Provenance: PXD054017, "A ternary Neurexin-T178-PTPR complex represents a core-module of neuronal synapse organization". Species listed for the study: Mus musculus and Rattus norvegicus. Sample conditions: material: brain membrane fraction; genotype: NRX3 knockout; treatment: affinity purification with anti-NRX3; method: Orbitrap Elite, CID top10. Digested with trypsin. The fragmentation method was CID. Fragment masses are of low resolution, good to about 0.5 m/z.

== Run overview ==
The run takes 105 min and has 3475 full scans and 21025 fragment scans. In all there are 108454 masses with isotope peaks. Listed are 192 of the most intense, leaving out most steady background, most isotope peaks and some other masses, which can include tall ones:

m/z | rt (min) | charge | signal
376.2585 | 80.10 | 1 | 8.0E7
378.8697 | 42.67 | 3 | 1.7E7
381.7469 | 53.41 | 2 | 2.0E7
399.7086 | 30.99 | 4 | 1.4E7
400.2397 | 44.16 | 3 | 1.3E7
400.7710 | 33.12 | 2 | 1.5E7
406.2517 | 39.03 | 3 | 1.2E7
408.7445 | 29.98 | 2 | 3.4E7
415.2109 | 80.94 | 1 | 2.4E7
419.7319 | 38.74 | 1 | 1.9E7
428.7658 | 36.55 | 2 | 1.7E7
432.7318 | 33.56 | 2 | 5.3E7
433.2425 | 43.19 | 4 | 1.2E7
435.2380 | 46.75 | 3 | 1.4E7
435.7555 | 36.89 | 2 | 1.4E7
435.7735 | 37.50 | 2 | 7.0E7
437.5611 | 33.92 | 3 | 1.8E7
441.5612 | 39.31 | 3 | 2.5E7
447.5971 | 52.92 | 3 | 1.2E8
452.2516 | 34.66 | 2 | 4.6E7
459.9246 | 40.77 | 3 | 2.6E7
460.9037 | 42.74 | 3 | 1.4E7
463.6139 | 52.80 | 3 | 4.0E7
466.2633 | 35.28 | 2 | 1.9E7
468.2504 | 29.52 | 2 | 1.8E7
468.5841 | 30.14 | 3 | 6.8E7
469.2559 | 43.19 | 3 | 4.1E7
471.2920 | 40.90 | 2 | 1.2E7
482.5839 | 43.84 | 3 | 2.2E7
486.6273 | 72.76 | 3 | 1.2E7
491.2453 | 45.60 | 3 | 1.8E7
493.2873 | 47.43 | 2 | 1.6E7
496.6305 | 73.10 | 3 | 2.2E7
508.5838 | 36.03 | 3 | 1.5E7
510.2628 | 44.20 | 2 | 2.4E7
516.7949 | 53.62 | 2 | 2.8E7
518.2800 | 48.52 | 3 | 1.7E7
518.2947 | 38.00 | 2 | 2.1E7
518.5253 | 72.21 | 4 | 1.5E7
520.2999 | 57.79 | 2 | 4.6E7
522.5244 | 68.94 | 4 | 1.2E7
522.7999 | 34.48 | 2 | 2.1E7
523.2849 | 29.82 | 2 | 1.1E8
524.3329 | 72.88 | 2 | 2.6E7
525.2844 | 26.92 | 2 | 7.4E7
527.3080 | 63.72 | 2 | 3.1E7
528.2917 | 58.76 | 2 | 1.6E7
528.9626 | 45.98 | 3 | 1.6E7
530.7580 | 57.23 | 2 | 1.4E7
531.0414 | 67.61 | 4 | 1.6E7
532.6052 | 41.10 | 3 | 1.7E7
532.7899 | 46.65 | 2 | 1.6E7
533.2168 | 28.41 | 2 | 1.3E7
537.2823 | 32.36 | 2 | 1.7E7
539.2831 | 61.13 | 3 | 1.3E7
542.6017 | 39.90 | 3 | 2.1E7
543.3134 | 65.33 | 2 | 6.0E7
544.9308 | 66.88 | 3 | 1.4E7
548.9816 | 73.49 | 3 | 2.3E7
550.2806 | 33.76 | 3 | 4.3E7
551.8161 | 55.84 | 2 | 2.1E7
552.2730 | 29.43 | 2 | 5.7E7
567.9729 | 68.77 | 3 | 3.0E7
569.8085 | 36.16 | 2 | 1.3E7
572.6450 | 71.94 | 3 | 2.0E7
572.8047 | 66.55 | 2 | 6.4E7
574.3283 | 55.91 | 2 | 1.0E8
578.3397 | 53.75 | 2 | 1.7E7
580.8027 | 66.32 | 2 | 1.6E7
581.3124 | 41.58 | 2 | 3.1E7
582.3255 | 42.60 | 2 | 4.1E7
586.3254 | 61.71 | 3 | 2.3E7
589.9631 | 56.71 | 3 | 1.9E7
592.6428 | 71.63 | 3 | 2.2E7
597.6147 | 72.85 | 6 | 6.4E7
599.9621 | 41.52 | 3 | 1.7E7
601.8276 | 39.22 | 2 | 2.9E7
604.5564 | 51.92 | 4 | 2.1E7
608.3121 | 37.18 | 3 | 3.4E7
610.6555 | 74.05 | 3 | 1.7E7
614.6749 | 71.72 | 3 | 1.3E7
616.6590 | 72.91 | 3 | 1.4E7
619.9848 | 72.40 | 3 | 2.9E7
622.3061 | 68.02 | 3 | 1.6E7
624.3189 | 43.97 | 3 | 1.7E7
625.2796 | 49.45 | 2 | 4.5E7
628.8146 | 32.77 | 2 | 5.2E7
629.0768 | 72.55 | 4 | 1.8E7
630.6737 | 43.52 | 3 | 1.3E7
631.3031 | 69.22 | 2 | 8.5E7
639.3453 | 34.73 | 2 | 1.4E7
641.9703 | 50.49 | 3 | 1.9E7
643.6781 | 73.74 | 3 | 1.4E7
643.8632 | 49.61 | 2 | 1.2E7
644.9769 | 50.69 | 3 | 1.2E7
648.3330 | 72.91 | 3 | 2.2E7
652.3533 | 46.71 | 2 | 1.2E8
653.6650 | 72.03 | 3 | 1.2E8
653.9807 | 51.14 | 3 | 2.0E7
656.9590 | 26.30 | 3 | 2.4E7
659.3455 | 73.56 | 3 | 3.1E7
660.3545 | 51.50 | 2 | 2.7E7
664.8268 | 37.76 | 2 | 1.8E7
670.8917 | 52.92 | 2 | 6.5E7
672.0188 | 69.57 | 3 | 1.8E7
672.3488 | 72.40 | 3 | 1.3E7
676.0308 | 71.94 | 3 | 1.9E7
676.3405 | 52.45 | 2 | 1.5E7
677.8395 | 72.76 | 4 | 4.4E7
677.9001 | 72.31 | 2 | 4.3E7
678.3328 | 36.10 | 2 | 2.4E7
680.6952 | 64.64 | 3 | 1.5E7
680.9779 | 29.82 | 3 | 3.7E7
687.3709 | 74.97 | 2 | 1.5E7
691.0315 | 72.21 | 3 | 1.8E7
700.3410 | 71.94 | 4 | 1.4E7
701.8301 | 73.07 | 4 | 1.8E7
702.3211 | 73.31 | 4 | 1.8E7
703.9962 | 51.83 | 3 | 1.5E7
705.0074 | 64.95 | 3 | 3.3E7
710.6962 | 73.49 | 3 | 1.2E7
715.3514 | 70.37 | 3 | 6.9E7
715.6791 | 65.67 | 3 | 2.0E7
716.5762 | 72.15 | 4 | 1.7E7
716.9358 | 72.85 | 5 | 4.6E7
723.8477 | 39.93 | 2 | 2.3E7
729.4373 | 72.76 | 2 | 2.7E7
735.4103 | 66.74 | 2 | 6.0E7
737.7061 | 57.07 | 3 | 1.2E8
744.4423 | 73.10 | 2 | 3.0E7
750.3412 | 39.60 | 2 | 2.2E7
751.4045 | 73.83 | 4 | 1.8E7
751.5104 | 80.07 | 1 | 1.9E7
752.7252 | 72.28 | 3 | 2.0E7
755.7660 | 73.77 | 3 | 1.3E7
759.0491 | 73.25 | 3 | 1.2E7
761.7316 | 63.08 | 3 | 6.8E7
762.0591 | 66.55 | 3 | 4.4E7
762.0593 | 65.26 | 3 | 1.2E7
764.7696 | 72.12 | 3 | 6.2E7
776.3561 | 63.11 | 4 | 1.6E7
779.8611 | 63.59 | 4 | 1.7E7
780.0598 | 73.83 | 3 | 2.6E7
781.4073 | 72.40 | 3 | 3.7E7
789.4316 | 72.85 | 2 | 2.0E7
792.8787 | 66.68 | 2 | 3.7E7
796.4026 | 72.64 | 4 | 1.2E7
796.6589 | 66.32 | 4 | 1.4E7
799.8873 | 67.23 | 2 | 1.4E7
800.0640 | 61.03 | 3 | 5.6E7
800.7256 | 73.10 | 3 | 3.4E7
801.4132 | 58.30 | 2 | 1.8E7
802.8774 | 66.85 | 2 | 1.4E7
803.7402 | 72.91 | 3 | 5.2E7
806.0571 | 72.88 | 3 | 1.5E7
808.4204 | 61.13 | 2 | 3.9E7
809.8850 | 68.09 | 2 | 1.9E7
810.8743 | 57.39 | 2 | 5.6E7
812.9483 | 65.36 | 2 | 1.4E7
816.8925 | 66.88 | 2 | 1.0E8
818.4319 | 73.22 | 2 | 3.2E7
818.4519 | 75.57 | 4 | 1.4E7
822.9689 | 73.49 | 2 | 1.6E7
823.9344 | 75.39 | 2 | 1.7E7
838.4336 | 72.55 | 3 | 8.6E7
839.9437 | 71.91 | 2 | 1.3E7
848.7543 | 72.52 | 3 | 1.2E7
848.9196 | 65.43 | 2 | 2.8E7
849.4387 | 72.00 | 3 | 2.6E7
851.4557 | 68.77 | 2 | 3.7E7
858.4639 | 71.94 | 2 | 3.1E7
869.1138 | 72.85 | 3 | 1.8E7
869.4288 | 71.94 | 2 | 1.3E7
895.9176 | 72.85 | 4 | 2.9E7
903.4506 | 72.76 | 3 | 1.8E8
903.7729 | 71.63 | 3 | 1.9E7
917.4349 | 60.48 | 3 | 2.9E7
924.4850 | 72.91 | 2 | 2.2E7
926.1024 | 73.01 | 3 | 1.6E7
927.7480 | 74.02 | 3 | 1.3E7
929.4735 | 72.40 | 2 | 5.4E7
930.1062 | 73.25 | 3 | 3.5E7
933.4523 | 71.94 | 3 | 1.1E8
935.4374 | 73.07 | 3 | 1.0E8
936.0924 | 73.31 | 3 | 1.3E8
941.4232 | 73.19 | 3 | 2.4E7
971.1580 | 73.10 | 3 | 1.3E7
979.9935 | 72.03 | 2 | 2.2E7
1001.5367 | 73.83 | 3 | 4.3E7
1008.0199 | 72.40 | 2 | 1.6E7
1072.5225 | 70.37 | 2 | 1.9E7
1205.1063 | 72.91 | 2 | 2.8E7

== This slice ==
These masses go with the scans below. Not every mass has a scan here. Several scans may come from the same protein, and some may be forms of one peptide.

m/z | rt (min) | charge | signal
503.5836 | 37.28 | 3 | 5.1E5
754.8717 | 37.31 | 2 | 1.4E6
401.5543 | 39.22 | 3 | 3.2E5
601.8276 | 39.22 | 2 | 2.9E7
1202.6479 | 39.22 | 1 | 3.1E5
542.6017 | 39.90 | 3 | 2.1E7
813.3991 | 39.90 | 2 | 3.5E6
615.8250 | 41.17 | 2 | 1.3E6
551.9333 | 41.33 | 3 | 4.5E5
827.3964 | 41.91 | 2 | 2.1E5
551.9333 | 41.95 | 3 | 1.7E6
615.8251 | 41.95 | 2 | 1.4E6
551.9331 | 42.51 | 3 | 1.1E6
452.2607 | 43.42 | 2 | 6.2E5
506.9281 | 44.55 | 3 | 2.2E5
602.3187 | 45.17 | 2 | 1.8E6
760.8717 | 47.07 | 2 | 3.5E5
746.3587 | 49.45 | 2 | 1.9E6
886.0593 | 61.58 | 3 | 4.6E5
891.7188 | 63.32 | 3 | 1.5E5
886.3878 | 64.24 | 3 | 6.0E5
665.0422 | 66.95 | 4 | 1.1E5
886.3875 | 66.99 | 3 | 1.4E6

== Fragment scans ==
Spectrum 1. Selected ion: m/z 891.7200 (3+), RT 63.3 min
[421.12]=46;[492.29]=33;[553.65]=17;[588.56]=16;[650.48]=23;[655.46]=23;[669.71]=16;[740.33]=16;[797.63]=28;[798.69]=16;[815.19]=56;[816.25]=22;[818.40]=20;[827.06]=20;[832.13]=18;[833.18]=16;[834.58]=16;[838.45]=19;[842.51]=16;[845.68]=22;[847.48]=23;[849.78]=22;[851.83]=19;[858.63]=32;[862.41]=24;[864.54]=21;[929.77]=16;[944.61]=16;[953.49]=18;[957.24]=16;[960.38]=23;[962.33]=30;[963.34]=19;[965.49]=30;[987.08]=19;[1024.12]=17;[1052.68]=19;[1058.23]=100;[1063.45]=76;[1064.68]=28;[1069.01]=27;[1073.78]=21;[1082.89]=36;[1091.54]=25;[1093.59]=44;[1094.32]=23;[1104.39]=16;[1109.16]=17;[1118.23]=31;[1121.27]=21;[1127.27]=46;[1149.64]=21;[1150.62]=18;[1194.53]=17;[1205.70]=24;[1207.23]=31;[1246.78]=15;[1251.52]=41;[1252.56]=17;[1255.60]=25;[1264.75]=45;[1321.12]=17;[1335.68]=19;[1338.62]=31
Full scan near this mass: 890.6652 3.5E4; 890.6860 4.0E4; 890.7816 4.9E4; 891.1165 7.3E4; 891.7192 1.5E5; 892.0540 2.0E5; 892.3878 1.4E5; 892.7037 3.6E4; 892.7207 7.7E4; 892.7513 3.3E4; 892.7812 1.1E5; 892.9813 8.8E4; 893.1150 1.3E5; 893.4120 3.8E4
Interpretation: YTN(+0.98)GHLFTTISVSGMTM(+15.99)C(+57.02)YAC(+57.02)NK
Confidence: 0.85
From: Rho guanine nucleotide exchange factor 2 (Arhgef2, Q60875, Mus musculus)
Peak labels: y8 = 1063.45, y6 = 815.19, b20^2 = 1127.27, y3 = 421.12, y10 = 1251.52, y4 = 492.29, b20-H2O^2 = 1118.23, b21^2 = 1207.23, y11 = 1338.62, y7 = 962.33, b19^2 = 1091.54, b16-H2O^2 = 847.48, y5 = 655.46, y6 isotope = 816.25, b10 = 1149.64, b12 = 1335.68, y7 isotope = 963.34, b10 isotope = 1150.62, y10 isotope = 1252.56, y9 = 1194.53, y11^2 = 669.71, b7 = 834.58, b14^2 = 740.33

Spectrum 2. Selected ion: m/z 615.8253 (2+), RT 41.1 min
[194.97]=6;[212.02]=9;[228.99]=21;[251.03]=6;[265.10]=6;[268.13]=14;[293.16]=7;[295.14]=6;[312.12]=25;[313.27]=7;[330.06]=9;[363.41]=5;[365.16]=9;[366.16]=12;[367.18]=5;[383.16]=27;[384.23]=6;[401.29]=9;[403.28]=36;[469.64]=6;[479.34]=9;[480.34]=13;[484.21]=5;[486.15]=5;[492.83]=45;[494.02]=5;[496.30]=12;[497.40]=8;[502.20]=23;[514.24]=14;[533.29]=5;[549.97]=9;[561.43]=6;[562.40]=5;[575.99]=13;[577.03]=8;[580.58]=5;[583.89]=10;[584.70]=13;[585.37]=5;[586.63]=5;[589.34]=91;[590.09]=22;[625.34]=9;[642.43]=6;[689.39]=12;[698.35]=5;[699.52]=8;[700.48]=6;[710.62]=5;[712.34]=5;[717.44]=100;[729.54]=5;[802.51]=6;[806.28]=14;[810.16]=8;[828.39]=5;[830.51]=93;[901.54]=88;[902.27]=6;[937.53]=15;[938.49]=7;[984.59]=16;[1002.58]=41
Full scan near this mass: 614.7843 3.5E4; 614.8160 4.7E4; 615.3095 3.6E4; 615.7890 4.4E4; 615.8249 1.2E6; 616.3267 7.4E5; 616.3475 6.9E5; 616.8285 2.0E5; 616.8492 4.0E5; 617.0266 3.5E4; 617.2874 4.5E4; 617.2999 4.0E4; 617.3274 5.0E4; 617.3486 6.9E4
Interpretation: NNTALQSVS(+27.99)LR
Confidence: 0.85
From: Rho guanine nucleotide exchange factor 2 (Arhgef2, Q60875, Mus musculus)
Peak labels: y6 = 717.44, y7 = 830.51, y5 = 589.34, y8 = 901.54, y9-H2O^2 = 492.83, y9 = 1002.58, y3 = 403.28, b4-H2O = 383.16, b3-H2O = 312.12, y4 or y9^2 = 502.20, b2 = 228.99, y9-H2O = 984.59, b5 = 514.24, b5-H2O = 496.30, b2-NH3 = 212.02, y10-H2O^2 = 549.97, b4 = 401.29, b3 = 330.06, b6-NH3 = 625.34, b6 = 642.43, b8 = 828.39, y4-H2O = 484.21, b7-NH3 = 712.34

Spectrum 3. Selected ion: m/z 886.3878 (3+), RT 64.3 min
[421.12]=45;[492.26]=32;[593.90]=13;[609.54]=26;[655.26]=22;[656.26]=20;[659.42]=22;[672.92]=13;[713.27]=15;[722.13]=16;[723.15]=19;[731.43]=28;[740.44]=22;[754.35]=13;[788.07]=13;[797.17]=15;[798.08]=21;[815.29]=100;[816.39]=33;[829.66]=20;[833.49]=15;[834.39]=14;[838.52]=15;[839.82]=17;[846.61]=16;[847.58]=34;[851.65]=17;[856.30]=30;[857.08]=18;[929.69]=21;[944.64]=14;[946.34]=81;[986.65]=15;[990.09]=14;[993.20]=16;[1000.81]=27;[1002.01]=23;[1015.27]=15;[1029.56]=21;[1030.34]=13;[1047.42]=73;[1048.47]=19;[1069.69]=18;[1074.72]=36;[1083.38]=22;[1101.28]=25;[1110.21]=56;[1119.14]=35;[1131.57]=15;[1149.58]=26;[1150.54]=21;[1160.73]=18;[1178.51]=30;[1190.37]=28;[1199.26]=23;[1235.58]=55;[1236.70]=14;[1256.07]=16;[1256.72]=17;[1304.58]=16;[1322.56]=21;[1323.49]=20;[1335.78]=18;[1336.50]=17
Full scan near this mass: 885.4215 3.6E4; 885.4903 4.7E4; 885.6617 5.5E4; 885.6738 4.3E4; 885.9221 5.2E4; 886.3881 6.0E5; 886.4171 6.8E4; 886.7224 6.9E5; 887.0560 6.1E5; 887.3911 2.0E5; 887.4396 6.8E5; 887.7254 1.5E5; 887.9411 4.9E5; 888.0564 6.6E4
Compared with scan 1, this peptide measures about 16.00 Da lighter. Shared peaks include scan 1's b10, b12, b14^2, y3, y4, y5 and y6. Shifted by that mass, divided by the ion's charge: that scan's b20^2 to 1119.14, b21^2 to 1199.26, y7 to 946.34, y8 to 1047.42, y9 to 1178.51.
Interpretation: YTN(+0.98)GHLFTTISVSGMTMC(+57.02)YAC(+57.02)NK
Confidence: 0.80
From: Rho guanine nucleotide exchange factor 2 (Arhgef2, Q60875, Mus musculus), if the peptide is right
Peak labels: y6 = 815.29, y7 = 946.34, y8 = 1047.42, b20-H2O^2 = 1110.21, y10 = 1235.58, y3 = 421.12, b19-H2O^2 = 1074.72, b20^2 = 1119.14, b16-H2O^2 = 847.58, y6 isotope = 816.39, y4 = 492.26, b16^2 = 856.30, y9 = 1178.51, b14-H2O^2 = 731.43, b10 = 1149.58, b21^2 = 1199.26, y5 = 655.26, b12-H2O^2 or a6 = 659.42, b14^2 = 740.44, b10 isotope = 1150.54, y11 = 1322.56, y11 isotope = 1323.49, y8 isotope = 1048.47, b12 = 1335.78, b22^2 = 1256.07, b10-H2O = 1131.57

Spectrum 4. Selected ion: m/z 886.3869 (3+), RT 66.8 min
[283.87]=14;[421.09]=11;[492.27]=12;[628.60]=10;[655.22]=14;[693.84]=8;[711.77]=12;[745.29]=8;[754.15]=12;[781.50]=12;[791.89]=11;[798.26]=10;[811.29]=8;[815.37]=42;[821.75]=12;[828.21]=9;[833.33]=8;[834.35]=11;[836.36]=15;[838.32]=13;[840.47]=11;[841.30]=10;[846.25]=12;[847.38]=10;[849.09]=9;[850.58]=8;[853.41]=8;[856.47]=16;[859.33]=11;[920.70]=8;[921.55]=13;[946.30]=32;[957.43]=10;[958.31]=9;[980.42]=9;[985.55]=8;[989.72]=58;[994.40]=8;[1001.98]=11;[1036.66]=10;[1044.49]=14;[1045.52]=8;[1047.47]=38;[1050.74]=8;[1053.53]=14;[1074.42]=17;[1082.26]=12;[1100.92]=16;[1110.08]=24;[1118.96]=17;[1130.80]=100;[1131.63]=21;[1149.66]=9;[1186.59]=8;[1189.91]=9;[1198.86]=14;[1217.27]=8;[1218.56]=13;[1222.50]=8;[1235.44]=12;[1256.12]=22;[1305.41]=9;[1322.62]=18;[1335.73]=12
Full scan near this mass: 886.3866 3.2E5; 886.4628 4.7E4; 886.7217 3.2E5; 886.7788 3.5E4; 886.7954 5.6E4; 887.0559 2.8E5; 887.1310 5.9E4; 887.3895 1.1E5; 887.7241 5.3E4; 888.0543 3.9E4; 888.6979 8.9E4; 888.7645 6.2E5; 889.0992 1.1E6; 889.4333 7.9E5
Relative to scan 1, the neutral mass is about 16.00 Da lighter. The peaks in common include that scan's b7, b10, b12, y3, y4, y5 and y6. Shifted by that mass, divided by the ion's charge: scan 1's b20^2 to 1118.96, y7 to 946.30, y8 to 1047.47, y10 to 1235.44, y11 to 1322.62.
Interpretation: YTN(+0.98)GHLFTTISVSGMTMC(+57.02)YAC(+57.02)NK
Confidence: 0.85
From: Rho guanine nucleotide exchange factor 2 (Arhgef2, Q60875, Mus musculus)
Peak labels: y20-H2O^2 = 1130.80, y6 = 815.37, y8 = 1047.47, y7 = 946.30, b20-H2O^2 = 1110.08, b22^2 = 1256.12, y11 = 1322.62, b20^2 = 1118.96, b16^2 = 856.47, y5 = 655.22, y10-NH3 or b11-H2O = 1218.56, b13^2 or y12^2 = 711.77, b12 = 1335.73, y10 = 1235.44, y4 = 492.27, b18^2 = 1001.98, b7 = 834.35, y3 = 421.09, b9 = 1036.66, b10 = 1149.66, y14^2 = 811.29

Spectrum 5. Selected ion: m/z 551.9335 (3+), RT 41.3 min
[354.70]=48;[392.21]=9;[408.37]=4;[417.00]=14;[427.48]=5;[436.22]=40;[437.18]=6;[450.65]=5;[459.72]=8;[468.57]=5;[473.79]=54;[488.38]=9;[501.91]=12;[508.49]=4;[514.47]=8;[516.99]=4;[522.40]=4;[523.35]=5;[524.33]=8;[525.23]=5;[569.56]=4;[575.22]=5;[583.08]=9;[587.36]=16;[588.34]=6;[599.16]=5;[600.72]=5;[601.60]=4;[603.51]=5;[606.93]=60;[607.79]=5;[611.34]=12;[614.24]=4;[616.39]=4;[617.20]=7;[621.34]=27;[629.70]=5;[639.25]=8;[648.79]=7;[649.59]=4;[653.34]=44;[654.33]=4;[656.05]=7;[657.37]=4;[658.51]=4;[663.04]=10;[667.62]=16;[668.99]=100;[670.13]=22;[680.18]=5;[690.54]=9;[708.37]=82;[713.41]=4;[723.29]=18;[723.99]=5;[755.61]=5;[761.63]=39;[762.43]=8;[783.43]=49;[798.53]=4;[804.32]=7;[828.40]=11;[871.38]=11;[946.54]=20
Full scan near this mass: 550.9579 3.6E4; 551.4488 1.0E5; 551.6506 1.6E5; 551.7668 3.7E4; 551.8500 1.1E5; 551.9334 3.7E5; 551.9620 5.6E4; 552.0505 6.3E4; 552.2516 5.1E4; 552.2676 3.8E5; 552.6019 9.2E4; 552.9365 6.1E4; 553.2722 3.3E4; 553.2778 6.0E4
Interpretation: ERPTS(+27.99)AIYPSDSFR
Confidence: 0.40
Close rivals: ERPT(+27.99)SAIYPSDSFR (prob. 0.25); (+27.99)-ERPTSAIYPSDSFR (prob. 0.20)
The doubt is over which residue is modified.
From: Rho guanine nucleotide exchange factor 2 (Arhgef2, Q60875, Mus musculus)
Peak labels, assuming the first: y6 = 708.37, b8^2 = 473.79, b7 = 783.43, y6^2 = 354.70, b6-NH3 = 653.34, y7^2 = 436.22, b8 = 946.54, y5 = 611.34, y7 = 871.38, b7^2 or y3-NH3 = 392.21, y4 = 524.33, b9^2 = 522.40, b6-NH3 isotope = 654.33

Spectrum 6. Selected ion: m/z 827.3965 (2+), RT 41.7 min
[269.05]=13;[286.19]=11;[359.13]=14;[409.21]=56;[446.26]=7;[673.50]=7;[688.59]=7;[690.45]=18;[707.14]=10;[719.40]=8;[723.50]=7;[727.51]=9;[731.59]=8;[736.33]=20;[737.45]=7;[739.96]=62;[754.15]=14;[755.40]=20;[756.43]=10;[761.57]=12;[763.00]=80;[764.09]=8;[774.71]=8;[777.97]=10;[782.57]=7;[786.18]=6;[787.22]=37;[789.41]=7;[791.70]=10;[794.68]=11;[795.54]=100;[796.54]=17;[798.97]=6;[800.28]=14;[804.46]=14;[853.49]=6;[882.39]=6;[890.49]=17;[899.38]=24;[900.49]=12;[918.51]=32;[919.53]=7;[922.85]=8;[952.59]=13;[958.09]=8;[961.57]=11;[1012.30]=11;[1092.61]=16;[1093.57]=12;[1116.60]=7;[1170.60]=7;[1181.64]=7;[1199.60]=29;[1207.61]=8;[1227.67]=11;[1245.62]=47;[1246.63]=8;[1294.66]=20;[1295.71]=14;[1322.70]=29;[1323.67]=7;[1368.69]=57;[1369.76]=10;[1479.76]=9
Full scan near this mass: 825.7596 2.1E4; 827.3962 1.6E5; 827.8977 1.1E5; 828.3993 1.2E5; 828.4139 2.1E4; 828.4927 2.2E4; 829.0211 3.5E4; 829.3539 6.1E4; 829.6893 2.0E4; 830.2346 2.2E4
Interpretation: ERPTSAIYPS(+27.99)DSFR
Confidence: 0.85
From: Rho guanine nucleotide exchange factor 2 (Arhgef2, Q60875, Mus musculus)
Peak labels: y13^2 = 763.00, y12 = 1368.69, y3 = 409.21, b11 = 1245.62, b8 = 918.51, y7 = 899.38, y6 = 736.33, b7 = 755.40, a8 = 890.49, b2-NH3 = 269.05, b2 = 286.19, b7 isotope = 756.43, y12 isotope = 1369.76, b13 = 1479.76, b11 isotope = 1246.63, y6-NH3 = 719.40, b8 isotope = 919.53, y10 = 1170.60, y7-NH3 = 882.39

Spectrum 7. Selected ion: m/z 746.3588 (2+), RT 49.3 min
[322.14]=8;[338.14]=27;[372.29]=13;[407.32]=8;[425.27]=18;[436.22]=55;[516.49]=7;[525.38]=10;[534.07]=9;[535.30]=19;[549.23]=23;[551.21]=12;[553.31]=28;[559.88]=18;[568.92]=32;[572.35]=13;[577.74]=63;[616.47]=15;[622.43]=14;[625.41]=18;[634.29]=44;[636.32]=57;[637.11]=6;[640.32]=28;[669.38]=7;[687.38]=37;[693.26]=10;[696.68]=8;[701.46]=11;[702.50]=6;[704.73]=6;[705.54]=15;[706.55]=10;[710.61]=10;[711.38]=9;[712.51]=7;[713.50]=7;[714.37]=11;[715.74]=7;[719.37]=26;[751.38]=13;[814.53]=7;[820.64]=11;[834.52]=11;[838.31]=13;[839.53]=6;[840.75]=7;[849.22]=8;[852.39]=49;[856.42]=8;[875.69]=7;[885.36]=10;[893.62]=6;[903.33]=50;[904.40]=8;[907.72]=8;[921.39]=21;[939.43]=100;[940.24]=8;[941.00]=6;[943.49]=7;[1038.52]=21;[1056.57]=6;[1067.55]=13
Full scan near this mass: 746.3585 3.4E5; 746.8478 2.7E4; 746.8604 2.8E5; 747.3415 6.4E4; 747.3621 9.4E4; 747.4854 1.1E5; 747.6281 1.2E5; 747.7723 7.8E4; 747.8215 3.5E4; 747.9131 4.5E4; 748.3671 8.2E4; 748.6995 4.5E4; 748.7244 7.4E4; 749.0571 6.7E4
Interpretation: (-17.03)-QILSQSTDSLNM(+15.99)R
Confidence: 0.99
From: Rho guanine nucleotide exchange factor 2 (Arhgef2, Q60875, Mus musculus)
Peak labels: y8 = 939.43, y10^2 = 577.74, y5 = 636.32, y3 = 436.22, y7 = 852.39, y11^2 = 634.29, y10-H2O^2 = 568.92, b5 = 553.31, b6 = 640.32, b3 = 338.14, y4 = 549.23, b10-H2O = 1038.52, y8-H2O = 921.39, b5-H2O = 535.30, b4 = 425.27, b8-H2O = 838.31, y9 = 1067.55, y6 = 751.38, a5 or y9-H2O^2 = 525.38, b4-H2O = 407.32, y8 isotope = 940.24, y2 = 322.14, b8 = 856.42, b9 = 943.49, b10 = 1056.57

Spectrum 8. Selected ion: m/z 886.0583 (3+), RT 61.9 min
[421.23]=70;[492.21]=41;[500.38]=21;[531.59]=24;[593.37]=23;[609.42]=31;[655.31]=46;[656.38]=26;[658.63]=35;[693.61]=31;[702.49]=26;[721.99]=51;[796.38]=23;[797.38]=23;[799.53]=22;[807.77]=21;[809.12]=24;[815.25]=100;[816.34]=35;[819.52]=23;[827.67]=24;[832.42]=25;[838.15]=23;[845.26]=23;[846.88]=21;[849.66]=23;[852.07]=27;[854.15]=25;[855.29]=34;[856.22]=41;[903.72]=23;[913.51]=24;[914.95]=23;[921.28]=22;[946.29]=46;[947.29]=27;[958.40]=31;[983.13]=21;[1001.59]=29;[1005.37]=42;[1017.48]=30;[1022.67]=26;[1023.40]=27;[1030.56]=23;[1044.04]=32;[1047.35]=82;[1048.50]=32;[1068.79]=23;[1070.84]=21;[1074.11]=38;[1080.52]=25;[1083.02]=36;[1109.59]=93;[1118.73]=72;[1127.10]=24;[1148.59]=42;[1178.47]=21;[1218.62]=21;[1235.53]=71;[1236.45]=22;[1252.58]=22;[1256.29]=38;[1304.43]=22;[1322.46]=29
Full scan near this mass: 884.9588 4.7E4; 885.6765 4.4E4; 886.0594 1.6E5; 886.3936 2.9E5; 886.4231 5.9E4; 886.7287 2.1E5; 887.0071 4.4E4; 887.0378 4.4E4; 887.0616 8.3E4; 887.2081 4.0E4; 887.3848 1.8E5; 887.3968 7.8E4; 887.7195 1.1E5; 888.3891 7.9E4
Against scan 4, this peptide measures about 0.99 Da lighter. Shared peaks include that scan's b20^2, y3, y4, y5, y6, y7, y8 and y11.
Interpretation: YTNGHLFTTISVSGMTMC(+57.02)YAC(+57.02)NK
Confidence: 0.90
From: Rho guanine nucleotide exchange factor 2 (Arhgef2, Q60875, Mus musculus)
Peak labels: y6 = 815.25, y8 = 1047.35, b20^2 = 1118.73, y10 or b11 = 1235.53, y3 = 421.23, y7 = 946.29, y5 = 655.31, b10 = 1148.59, y4 = 492.21, b16^2 = 856.22, b19^2 = 1083.02, y6 isotope = 816.34, y8 isotope = 1048.50, b9-H2O = 1017.48, y11 = 1322.46, b18^2 = 1001.59, y7 isotope = 947.29, b13-H2O^2 or y12-H2O^2 = 702.49, y5 isotope = 656.38, b15-H2O^2 = 796.38, b17^2 = 921.28, b16-H2O^2 = 846.88, y9 = 1178.47

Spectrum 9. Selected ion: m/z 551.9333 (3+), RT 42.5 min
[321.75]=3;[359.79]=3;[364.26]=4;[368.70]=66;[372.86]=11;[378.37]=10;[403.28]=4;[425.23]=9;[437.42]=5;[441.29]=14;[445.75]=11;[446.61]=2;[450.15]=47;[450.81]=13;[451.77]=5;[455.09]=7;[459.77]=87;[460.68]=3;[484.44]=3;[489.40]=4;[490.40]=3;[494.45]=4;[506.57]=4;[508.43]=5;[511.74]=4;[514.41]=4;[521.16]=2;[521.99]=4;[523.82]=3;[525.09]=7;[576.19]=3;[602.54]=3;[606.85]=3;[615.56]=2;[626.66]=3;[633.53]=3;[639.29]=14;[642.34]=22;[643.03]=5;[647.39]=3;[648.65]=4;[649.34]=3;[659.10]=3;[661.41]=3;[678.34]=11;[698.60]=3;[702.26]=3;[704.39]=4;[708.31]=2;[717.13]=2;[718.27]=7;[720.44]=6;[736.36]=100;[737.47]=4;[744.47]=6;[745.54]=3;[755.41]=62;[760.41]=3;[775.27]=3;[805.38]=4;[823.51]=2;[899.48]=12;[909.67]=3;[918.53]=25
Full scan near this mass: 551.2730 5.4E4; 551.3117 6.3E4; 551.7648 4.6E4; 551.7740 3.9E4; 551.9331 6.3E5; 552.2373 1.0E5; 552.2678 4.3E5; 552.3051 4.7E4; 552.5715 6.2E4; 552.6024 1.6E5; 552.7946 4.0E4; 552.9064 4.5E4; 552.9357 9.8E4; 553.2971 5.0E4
The same neutral mass as scan 6, in a different charge state. A modification may sit on another residue here, which would move the fragments between the two sites. Recurring here: that scan's b7, b8, y6 and y7.
Interpretation: ERPTSAIYPSDS(+27.99)FR
Confidence: 0.60
Close rivals: ERPTSAIYPS(+27.99)DSFR (prob. 0.25)
The doubt is over which residue is modified.
From: Rho guanine nucleotide exchange factor 2 (Arhgef2, Q60875, Mus musculus)
Peak labels, assuming the first: y6 = 736.36, b8^2 = 459.77, y6^2 = 368.70, b7 = 755.41, y7^2 = 450.15, b8 = 918.53, b6 = 642.34, y7-H2O^2 = 441.29, y5 = 639.29, y7 = 899.48, b7^2 = 378.37

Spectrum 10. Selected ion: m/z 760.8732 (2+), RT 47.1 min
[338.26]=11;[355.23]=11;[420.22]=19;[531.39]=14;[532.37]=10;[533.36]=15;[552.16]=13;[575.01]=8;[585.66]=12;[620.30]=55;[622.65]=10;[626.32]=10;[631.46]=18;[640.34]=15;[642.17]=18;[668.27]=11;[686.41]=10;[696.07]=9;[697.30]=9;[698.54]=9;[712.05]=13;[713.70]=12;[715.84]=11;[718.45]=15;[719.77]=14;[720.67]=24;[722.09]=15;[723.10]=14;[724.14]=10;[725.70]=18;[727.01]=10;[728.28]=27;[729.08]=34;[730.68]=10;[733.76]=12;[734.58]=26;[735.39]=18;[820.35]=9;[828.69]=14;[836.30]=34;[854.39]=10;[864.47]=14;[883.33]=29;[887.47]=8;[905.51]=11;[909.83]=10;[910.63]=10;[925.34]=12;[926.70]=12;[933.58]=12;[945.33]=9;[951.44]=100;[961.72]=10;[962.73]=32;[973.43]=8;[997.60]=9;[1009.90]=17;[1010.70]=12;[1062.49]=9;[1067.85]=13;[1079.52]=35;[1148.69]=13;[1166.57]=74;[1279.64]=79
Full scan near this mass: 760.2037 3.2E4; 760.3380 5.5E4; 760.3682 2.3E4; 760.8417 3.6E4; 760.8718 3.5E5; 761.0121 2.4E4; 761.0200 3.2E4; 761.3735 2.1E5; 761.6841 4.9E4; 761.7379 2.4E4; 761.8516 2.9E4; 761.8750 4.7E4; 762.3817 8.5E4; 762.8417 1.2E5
Interpretation: QILSQS(+27.99)TDSLNMR
Confidence: 0.80
Close rivals: QILSQST(+27.99)DSLNMR (prob. 0.10)
The doubt is over which residue is modified.
From: Rho guanine nucleotide exchange factor 2 (Arhgef2, Q60875, Mus musculus)
Peak labels, assuming the first: y8 = 951.44, y11 = 1279.64, y10 = 1166.57, y5 = 620.30, y9 = 1079.52, y7 = 836.30, y3 = 420.22, y6 = 735.39, y4 = 533.36, y11^2 = 640.34, b3 = 355.23, b3-NH3 = 338.26, y9-NH3 = 1062.49

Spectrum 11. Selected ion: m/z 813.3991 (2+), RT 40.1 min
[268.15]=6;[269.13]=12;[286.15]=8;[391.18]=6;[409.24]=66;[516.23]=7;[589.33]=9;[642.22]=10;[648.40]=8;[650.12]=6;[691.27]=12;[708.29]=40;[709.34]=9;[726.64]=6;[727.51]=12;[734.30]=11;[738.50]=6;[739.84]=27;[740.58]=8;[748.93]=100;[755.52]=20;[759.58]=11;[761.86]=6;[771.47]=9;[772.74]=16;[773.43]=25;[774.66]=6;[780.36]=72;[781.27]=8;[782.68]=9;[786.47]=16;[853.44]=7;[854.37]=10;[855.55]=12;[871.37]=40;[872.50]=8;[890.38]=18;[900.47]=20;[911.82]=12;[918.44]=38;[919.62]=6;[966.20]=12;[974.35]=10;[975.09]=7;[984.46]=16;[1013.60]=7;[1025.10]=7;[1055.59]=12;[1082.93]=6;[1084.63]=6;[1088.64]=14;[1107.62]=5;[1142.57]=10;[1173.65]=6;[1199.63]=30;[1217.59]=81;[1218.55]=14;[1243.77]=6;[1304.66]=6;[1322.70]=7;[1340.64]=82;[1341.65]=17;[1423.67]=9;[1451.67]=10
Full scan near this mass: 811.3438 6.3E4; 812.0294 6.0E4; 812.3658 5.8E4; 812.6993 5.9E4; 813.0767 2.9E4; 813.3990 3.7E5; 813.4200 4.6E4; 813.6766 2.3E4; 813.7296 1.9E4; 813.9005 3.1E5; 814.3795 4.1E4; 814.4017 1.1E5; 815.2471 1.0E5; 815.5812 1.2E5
Against scan 6, this peptide measures about 27.99 Da lighter. Shared peaks include scan 6's b2, b7, b8 and y3. Shifted by that mass: scan 6's b11 to 1217.59, b13 to 1451.67, y6 to 708.29, y7 to 871.37, y10 to 1142.57.
Interpretation: ERPTSAIYPSDSFR
Confidence: 0.99
From: Rho guanine nucleotide exchange factor 2 (Arhgef2, Q60875, Mus musculus)
Peak labels: y13^2 = 748.93, y12 = 1340.64, b11 = 1217.59, y3 = 409.24, y7 = 871.37, y6 = 708.29, b8 = 918.44, b11-H2O = 1199.63, y13-H2O^2 = 739.84, b8-H2O = 900.47, b7 = 755.52, y12 isotope = 1341.65, y8 = 984.46, b11 isotope = 1218.55, y9 = 1055.59, b2-NH3 = 269.13, y6-NH3 = 691.27, y10 = 1142.57, y7-NH3 = 854.37, b13 = 1451.67, b6 = 642.22, y6 isotope = 709.34, a13 = 1423.67, b2 = 286.15, y7 isotope = 872.50, y12-H2O = 1322.70, y7-H2O = 853.44, b10-H2O = 1084.63, b8 isotope = 919.62, y3-H2O = 391.18, b12 = 1304.66, b2-H2O = 268.15, b7-NH3 = 738.50

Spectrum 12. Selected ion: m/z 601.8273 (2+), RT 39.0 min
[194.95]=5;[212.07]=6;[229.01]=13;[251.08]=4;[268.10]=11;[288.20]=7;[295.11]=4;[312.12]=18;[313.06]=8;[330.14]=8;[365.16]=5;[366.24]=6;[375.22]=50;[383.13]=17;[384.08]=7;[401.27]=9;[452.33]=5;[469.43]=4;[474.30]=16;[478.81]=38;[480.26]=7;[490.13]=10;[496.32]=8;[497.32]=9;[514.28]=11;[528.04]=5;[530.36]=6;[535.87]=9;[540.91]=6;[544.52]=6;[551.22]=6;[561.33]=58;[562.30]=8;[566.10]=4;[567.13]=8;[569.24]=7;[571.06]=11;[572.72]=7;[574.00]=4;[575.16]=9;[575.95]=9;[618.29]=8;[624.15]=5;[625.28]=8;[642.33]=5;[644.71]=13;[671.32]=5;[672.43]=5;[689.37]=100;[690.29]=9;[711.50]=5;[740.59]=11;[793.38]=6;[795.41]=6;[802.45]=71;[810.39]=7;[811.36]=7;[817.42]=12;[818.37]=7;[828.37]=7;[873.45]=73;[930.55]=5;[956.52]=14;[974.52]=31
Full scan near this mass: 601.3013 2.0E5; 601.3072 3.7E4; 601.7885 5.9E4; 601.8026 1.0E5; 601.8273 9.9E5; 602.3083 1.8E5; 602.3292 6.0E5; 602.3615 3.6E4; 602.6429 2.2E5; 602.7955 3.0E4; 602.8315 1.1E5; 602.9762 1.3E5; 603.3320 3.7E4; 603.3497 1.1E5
Relative to scan 2, this peptide measures about 28.00 Da lighter. Recurring here: that scan's b2, b3, b4, b5, b6 and b8. Moved by the same mass: scan 2's y3 to 375.22, y5 to 561.33, y6 to 689.37, y7 to 802.45, y8 to 873.45.
Interpretation: NNTALQSVSLR
Confidence: 0.99
From: Rho guanine nucleotide exchange factor 2 (Arhgef2, Q60875, Mus musculus)
Peak labels: y6 = 689.37, y8 = 873.45, y7 = 802.45, y5 = 561.33, y3 = 375.22, y9-H2O^2 = 478.81, y9 = 974.52, b3-H2O = 312.12, b4-H2O = 383.13, y4 = 474.30, y9-H2O = 956.52, b2 = 229.01, b5 = 514.28, b4 = 401.27, y6 isotope = 690.29, y10-H2O^2 = 535.87, y5 isotope = 562.30, b3 = 330.14, b6-NH3 = 625.28, b5-H2O = 496.32, b8 = 828.37, b8-H2O = 810.39, y2 = 288.20, b2-NH3 = 212.07, b6 = 642.33, y6-NH3 = 672.43, y6-H2O = 671.32

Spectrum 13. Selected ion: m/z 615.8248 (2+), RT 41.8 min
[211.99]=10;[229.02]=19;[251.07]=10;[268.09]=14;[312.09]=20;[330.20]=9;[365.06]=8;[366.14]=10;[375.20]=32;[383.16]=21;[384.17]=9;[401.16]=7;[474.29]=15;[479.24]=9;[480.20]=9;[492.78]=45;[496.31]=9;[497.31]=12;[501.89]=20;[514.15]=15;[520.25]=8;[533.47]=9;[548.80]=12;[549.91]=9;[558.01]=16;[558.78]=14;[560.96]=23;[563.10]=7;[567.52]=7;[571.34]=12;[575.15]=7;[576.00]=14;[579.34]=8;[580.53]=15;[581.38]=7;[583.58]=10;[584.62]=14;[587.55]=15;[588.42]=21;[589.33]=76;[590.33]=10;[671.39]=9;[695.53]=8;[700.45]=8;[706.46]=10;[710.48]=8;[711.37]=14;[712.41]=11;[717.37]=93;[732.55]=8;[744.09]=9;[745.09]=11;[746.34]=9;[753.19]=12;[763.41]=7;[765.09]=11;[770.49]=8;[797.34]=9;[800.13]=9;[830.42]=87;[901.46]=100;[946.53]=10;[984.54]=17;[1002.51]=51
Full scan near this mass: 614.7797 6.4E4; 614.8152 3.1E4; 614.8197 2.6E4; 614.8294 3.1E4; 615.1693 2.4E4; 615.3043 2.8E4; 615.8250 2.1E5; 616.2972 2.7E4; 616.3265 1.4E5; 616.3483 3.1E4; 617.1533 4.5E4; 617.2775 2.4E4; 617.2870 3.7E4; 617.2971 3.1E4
The same precursor as scan 2. A modification may sit on another residue here, which would move the fragments between the two sites. Recurring here: that scan's b3, b4, b5, y5, y6, y7, y8 and y9.
Interpretation: NNTALQS(+27.99)VSLR
Confidence: 0.80
Close rivals: NNTALQSVS(+27.99)LR (prob. 0.05)
The doubt is over which residue is modified.
From: Rho guanine nucleotide exchange factor 2 (Arhgef2, Q60875, Mus musculus)
Peak labels, assuming the first: y8 = 901.46, y6 = 717.37, y7 = 830.42, y5 = 589.33, y9 = 1002.51, y9-H2O^2 = 492.78, y3 = 375.20, b4-H2O = 383.16, y9^2 = 501.89, b3-H2O = 312.09, b2 = 229.02, y9-H2O = 984.54, b5 = 514.15, y4 = 474.29, b2-NH3 = 211.99, y5 isotope = 590.33, b3 = 330.20, b5-H2O = 496.31, y6-NH3 = 700.45, b4 = 401.16

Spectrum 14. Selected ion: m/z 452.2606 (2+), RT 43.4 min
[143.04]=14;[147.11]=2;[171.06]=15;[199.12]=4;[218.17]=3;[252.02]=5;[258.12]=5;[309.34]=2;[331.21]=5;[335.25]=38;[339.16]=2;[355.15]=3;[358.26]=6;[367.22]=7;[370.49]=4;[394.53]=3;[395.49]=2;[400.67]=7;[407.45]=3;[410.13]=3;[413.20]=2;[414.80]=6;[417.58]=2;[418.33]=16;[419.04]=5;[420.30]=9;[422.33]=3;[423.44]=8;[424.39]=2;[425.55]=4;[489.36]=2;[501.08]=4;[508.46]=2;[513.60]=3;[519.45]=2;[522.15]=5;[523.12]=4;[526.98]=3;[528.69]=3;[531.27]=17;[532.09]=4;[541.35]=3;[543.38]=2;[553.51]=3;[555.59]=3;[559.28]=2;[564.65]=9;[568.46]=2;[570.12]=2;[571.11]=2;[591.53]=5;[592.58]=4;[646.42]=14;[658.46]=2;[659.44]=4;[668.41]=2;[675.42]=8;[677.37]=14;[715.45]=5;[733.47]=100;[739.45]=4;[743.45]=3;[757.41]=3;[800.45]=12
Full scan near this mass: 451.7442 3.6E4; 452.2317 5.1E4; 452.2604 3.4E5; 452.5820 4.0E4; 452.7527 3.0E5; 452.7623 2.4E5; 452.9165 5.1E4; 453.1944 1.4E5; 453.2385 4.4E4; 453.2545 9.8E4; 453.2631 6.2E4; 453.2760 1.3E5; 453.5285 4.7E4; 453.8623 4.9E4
Interpretation: GLSS(+27.99)LSLAK
Confidence: 0.90
From: Rho guanine nucleotide exchange factor 2 (Arhgef2, Q60875, Mus musculus)
Peak labels: y7 = 733.47, y5 = 531.27, y4 = 418.33, b2 = 171.06, a2 = 143.04, y6 = 646.42, b3 = 258.12, y3 = 331.21, y7-H2O = 715.45, y5 isotope = 532.09, b8-H2O = 739.45, y2 = 218.17, b4-H2O = 355.15, b8 = 757.41, b7-H2O = 668.41, y1 = 147.11

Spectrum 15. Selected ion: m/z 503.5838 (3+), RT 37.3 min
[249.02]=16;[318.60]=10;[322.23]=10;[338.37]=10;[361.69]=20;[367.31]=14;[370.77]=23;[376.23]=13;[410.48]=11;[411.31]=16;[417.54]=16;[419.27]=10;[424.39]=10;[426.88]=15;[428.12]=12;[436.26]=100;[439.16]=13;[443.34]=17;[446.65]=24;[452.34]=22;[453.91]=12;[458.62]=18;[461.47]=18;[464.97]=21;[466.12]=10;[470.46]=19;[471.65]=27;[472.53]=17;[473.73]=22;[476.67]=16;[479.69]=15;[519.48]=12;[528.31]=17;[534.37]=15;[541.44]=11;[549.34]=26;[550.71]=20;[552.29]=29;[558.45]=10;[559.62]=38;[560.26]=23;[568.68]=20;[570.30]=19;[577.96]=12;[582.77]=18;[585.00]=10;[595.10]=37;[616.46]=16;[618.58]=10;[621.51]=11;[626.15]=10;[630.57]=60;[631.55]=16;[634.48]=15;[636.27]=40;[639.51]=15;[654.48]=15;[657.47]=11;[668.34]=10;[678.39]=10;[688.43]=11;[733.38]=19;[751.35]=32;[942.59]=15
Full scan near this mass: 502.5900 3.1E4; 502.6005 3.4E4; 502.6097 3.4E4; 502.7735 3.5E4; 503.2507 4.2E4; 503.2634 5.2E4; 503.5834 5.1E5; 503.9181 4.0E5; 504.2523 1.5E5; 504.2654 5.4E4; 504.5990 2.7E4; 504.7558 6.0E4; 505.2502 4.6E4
Against scan 7, this peptide measures about 17.03 Da heavier. Recurring here: that scan's y2, y3, y4, y5, y6, y10^2 and y11^2. Shifted by that mass: that scan's b5 to 570.30, b6 to 657.47.
Interpretation: QILSQSTDSLNM(+15.99)R
Confidence: 0.99
From: Rho guanine nucleotide exchange factor 2 (Arhgef2, Q60875, Mus musculus)
Peak labels: y3 = 436.26, y5 = 636.27, y6 = 751.35, b5-H2O = 552.29, y4 = 549.34, b5 = 570.30, y8^2 = 470.46, y7^2 = 426.88, y11^2 = 634.48, y9^2 = 534.37, y6^2 = 376.23, y10^2 = 577.96, b6 = 657.47, y2 = 322.23

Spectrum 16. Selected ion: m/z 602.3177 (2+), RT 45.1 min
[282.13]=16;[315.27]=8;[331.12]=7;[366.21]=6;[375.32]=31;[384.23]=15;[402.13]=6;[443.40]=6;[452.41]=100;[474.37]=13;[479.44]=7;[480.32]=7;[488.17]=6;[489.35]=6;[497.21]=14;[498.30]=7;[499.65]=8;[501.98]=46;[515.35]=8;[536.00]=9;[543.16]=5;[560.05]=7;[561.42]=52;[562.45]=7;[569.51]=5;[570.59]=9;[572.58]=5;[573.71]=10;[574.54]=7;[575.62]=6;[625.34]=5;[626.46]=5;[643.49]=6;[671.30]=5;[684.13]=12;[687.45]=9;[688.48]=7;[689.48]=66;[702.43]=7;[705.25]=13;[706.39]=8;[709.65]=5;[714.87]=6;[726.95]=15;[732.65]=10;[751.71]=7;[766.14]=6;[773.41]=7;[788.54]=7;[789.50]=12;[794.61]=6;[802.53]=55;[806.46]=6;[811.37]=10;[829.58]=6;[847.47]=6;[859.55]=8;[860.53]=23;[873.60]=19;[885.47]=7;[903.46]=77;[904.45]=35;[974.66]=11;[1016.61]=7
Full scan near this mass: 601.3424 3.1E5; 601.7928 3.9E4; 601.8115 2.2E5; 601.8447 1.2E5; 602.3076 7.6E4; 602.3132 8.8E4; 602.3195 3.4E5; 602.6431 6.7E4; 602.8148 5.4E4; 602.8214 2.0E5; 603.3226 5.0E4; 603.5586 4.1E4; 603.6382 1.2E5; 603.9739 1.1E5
Relative to scan 12, the neutral mass is about 0.98 Da heavier. Recurring here: that scan's y3, y4, y5, y6, y7, y8 and y9.
Interpretation: N(+0.98)NTALQSVSLR
Confidence: 0.50
Close rivals: NN(+0.98)TALQSVSLR (prob. 0.45)
The doubt is over which residue is modified.
From: Rho guanine nucleotide exchange factor 2 (Arhgef2, Q60875, Mus musculus)
Peak labels, assuming the first: y6 = 689.48, y7 = 802.53, y5 = 561.42, y3 = 375.32, y8 = 873.60, b4-H2O = 384.23, y4 = 474.37, y9 = 974.66, y10-H2O^2 = 536.00, b5 = 515.35, y5 isotope = 562.45, b3 = 331.12, a7 = 702.43, b8 = 829.58, b6 = 643.49, b6-H2O = 625.34

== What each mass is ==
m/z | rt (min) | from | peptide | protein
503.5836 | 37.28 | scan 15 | QILSQSTDSLNM(+15.99)R | Arhgef2
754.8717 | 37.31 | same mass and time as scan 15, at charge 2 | QILSQSTDSLNM(+15.99)R | Arhgef2
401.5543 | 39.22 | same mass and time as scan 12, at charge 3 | NNTALQSVSLR | Arhgef2
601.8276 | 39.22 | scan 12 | NNTALQSVSLR | Arhgef2
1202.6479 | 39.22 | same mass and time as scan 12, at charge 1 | NNTALQSVSLR | Arhgef2
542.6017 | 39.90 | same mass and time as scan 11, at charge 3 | ERPTSAIYPSDSFR | Arhgef2
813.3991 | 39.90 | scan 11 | ERPTSAIYPSDSFR | Arhgef2
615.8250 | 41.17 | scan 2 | NNTALQSVS(+27.99)LR | Arhgef2
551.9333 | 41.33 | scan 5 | ERPTS(+27.99)AIYPSDSFR (site uncertain) | Arhgef2
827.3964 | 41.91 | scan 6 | ERPTSAIYPS(+27.99)DSFR | Arhgef2
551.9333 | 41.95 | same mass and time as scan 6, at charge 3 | ERPTSAIYPS(+27.99)DSFR | Arhgef2
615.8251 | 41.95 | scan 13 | NNTALQS(+27.99)VSLR (site uncertain) | Arhgef2
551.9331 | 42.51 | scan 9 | ERPTSAIYPSDS(+27.99)FR (site uncertain) | Arhgef2
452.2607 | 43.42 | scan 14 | GLSS(+27.99)LSLAK | Arhgef2
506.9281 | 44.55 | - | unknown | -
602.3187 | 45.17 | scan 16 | N(+0.98)NTALQSVSLR (site uncertain) | Arhgef2
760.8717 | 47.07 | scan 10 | QILSQS(+27.99)TDSLNMR (site uncertain) | Arhgef2
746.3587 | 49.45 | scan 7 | (-17.03)-QILSQSTDSLNM(+15.99)R | Arhgef2
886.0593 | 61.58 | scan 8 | YTNGHLFTTISVSGMTMC(+57.02)YAC(+57.02)NK | Arhgef2
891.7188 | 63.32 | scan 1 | YTN(+0.98)GHLFTTISVSGMTM(+15.99)C(+57.02)YAC(+57.02)NK | Arhgef2
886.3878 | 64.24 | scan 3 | YTN(+0.98)GHLFTTISVSGMTMC(+57.02)YAC(+57.02)NK (uncertain) | Arhgef2, if the peptide is right
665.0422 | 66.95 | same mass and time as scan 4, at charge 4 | YTN(+0.98)GHLFTTISVSGMTMC(+57.02)YAC(+57.02)NK | Arhgef2
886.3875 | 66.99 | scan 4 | YTN(+0.98)GHLFTTISVSGMTMC(+57.02)YAC(+57.02)NK | Arhgef2

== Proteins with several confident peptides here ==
- Scans 1, 2, 4, 5, 6, 7, 8, 9, 10, 11, 12, 13, 14, 15 and 16: 5 peptides of Rho guanine nucleotide exchange factor 2 (Arhgef2, Q60875, Mus musculus). These scans cover residues 36-58, 101-111, 118-131, 140-148 and 169-181 of its 985 residues. Scan 3 may belong here too.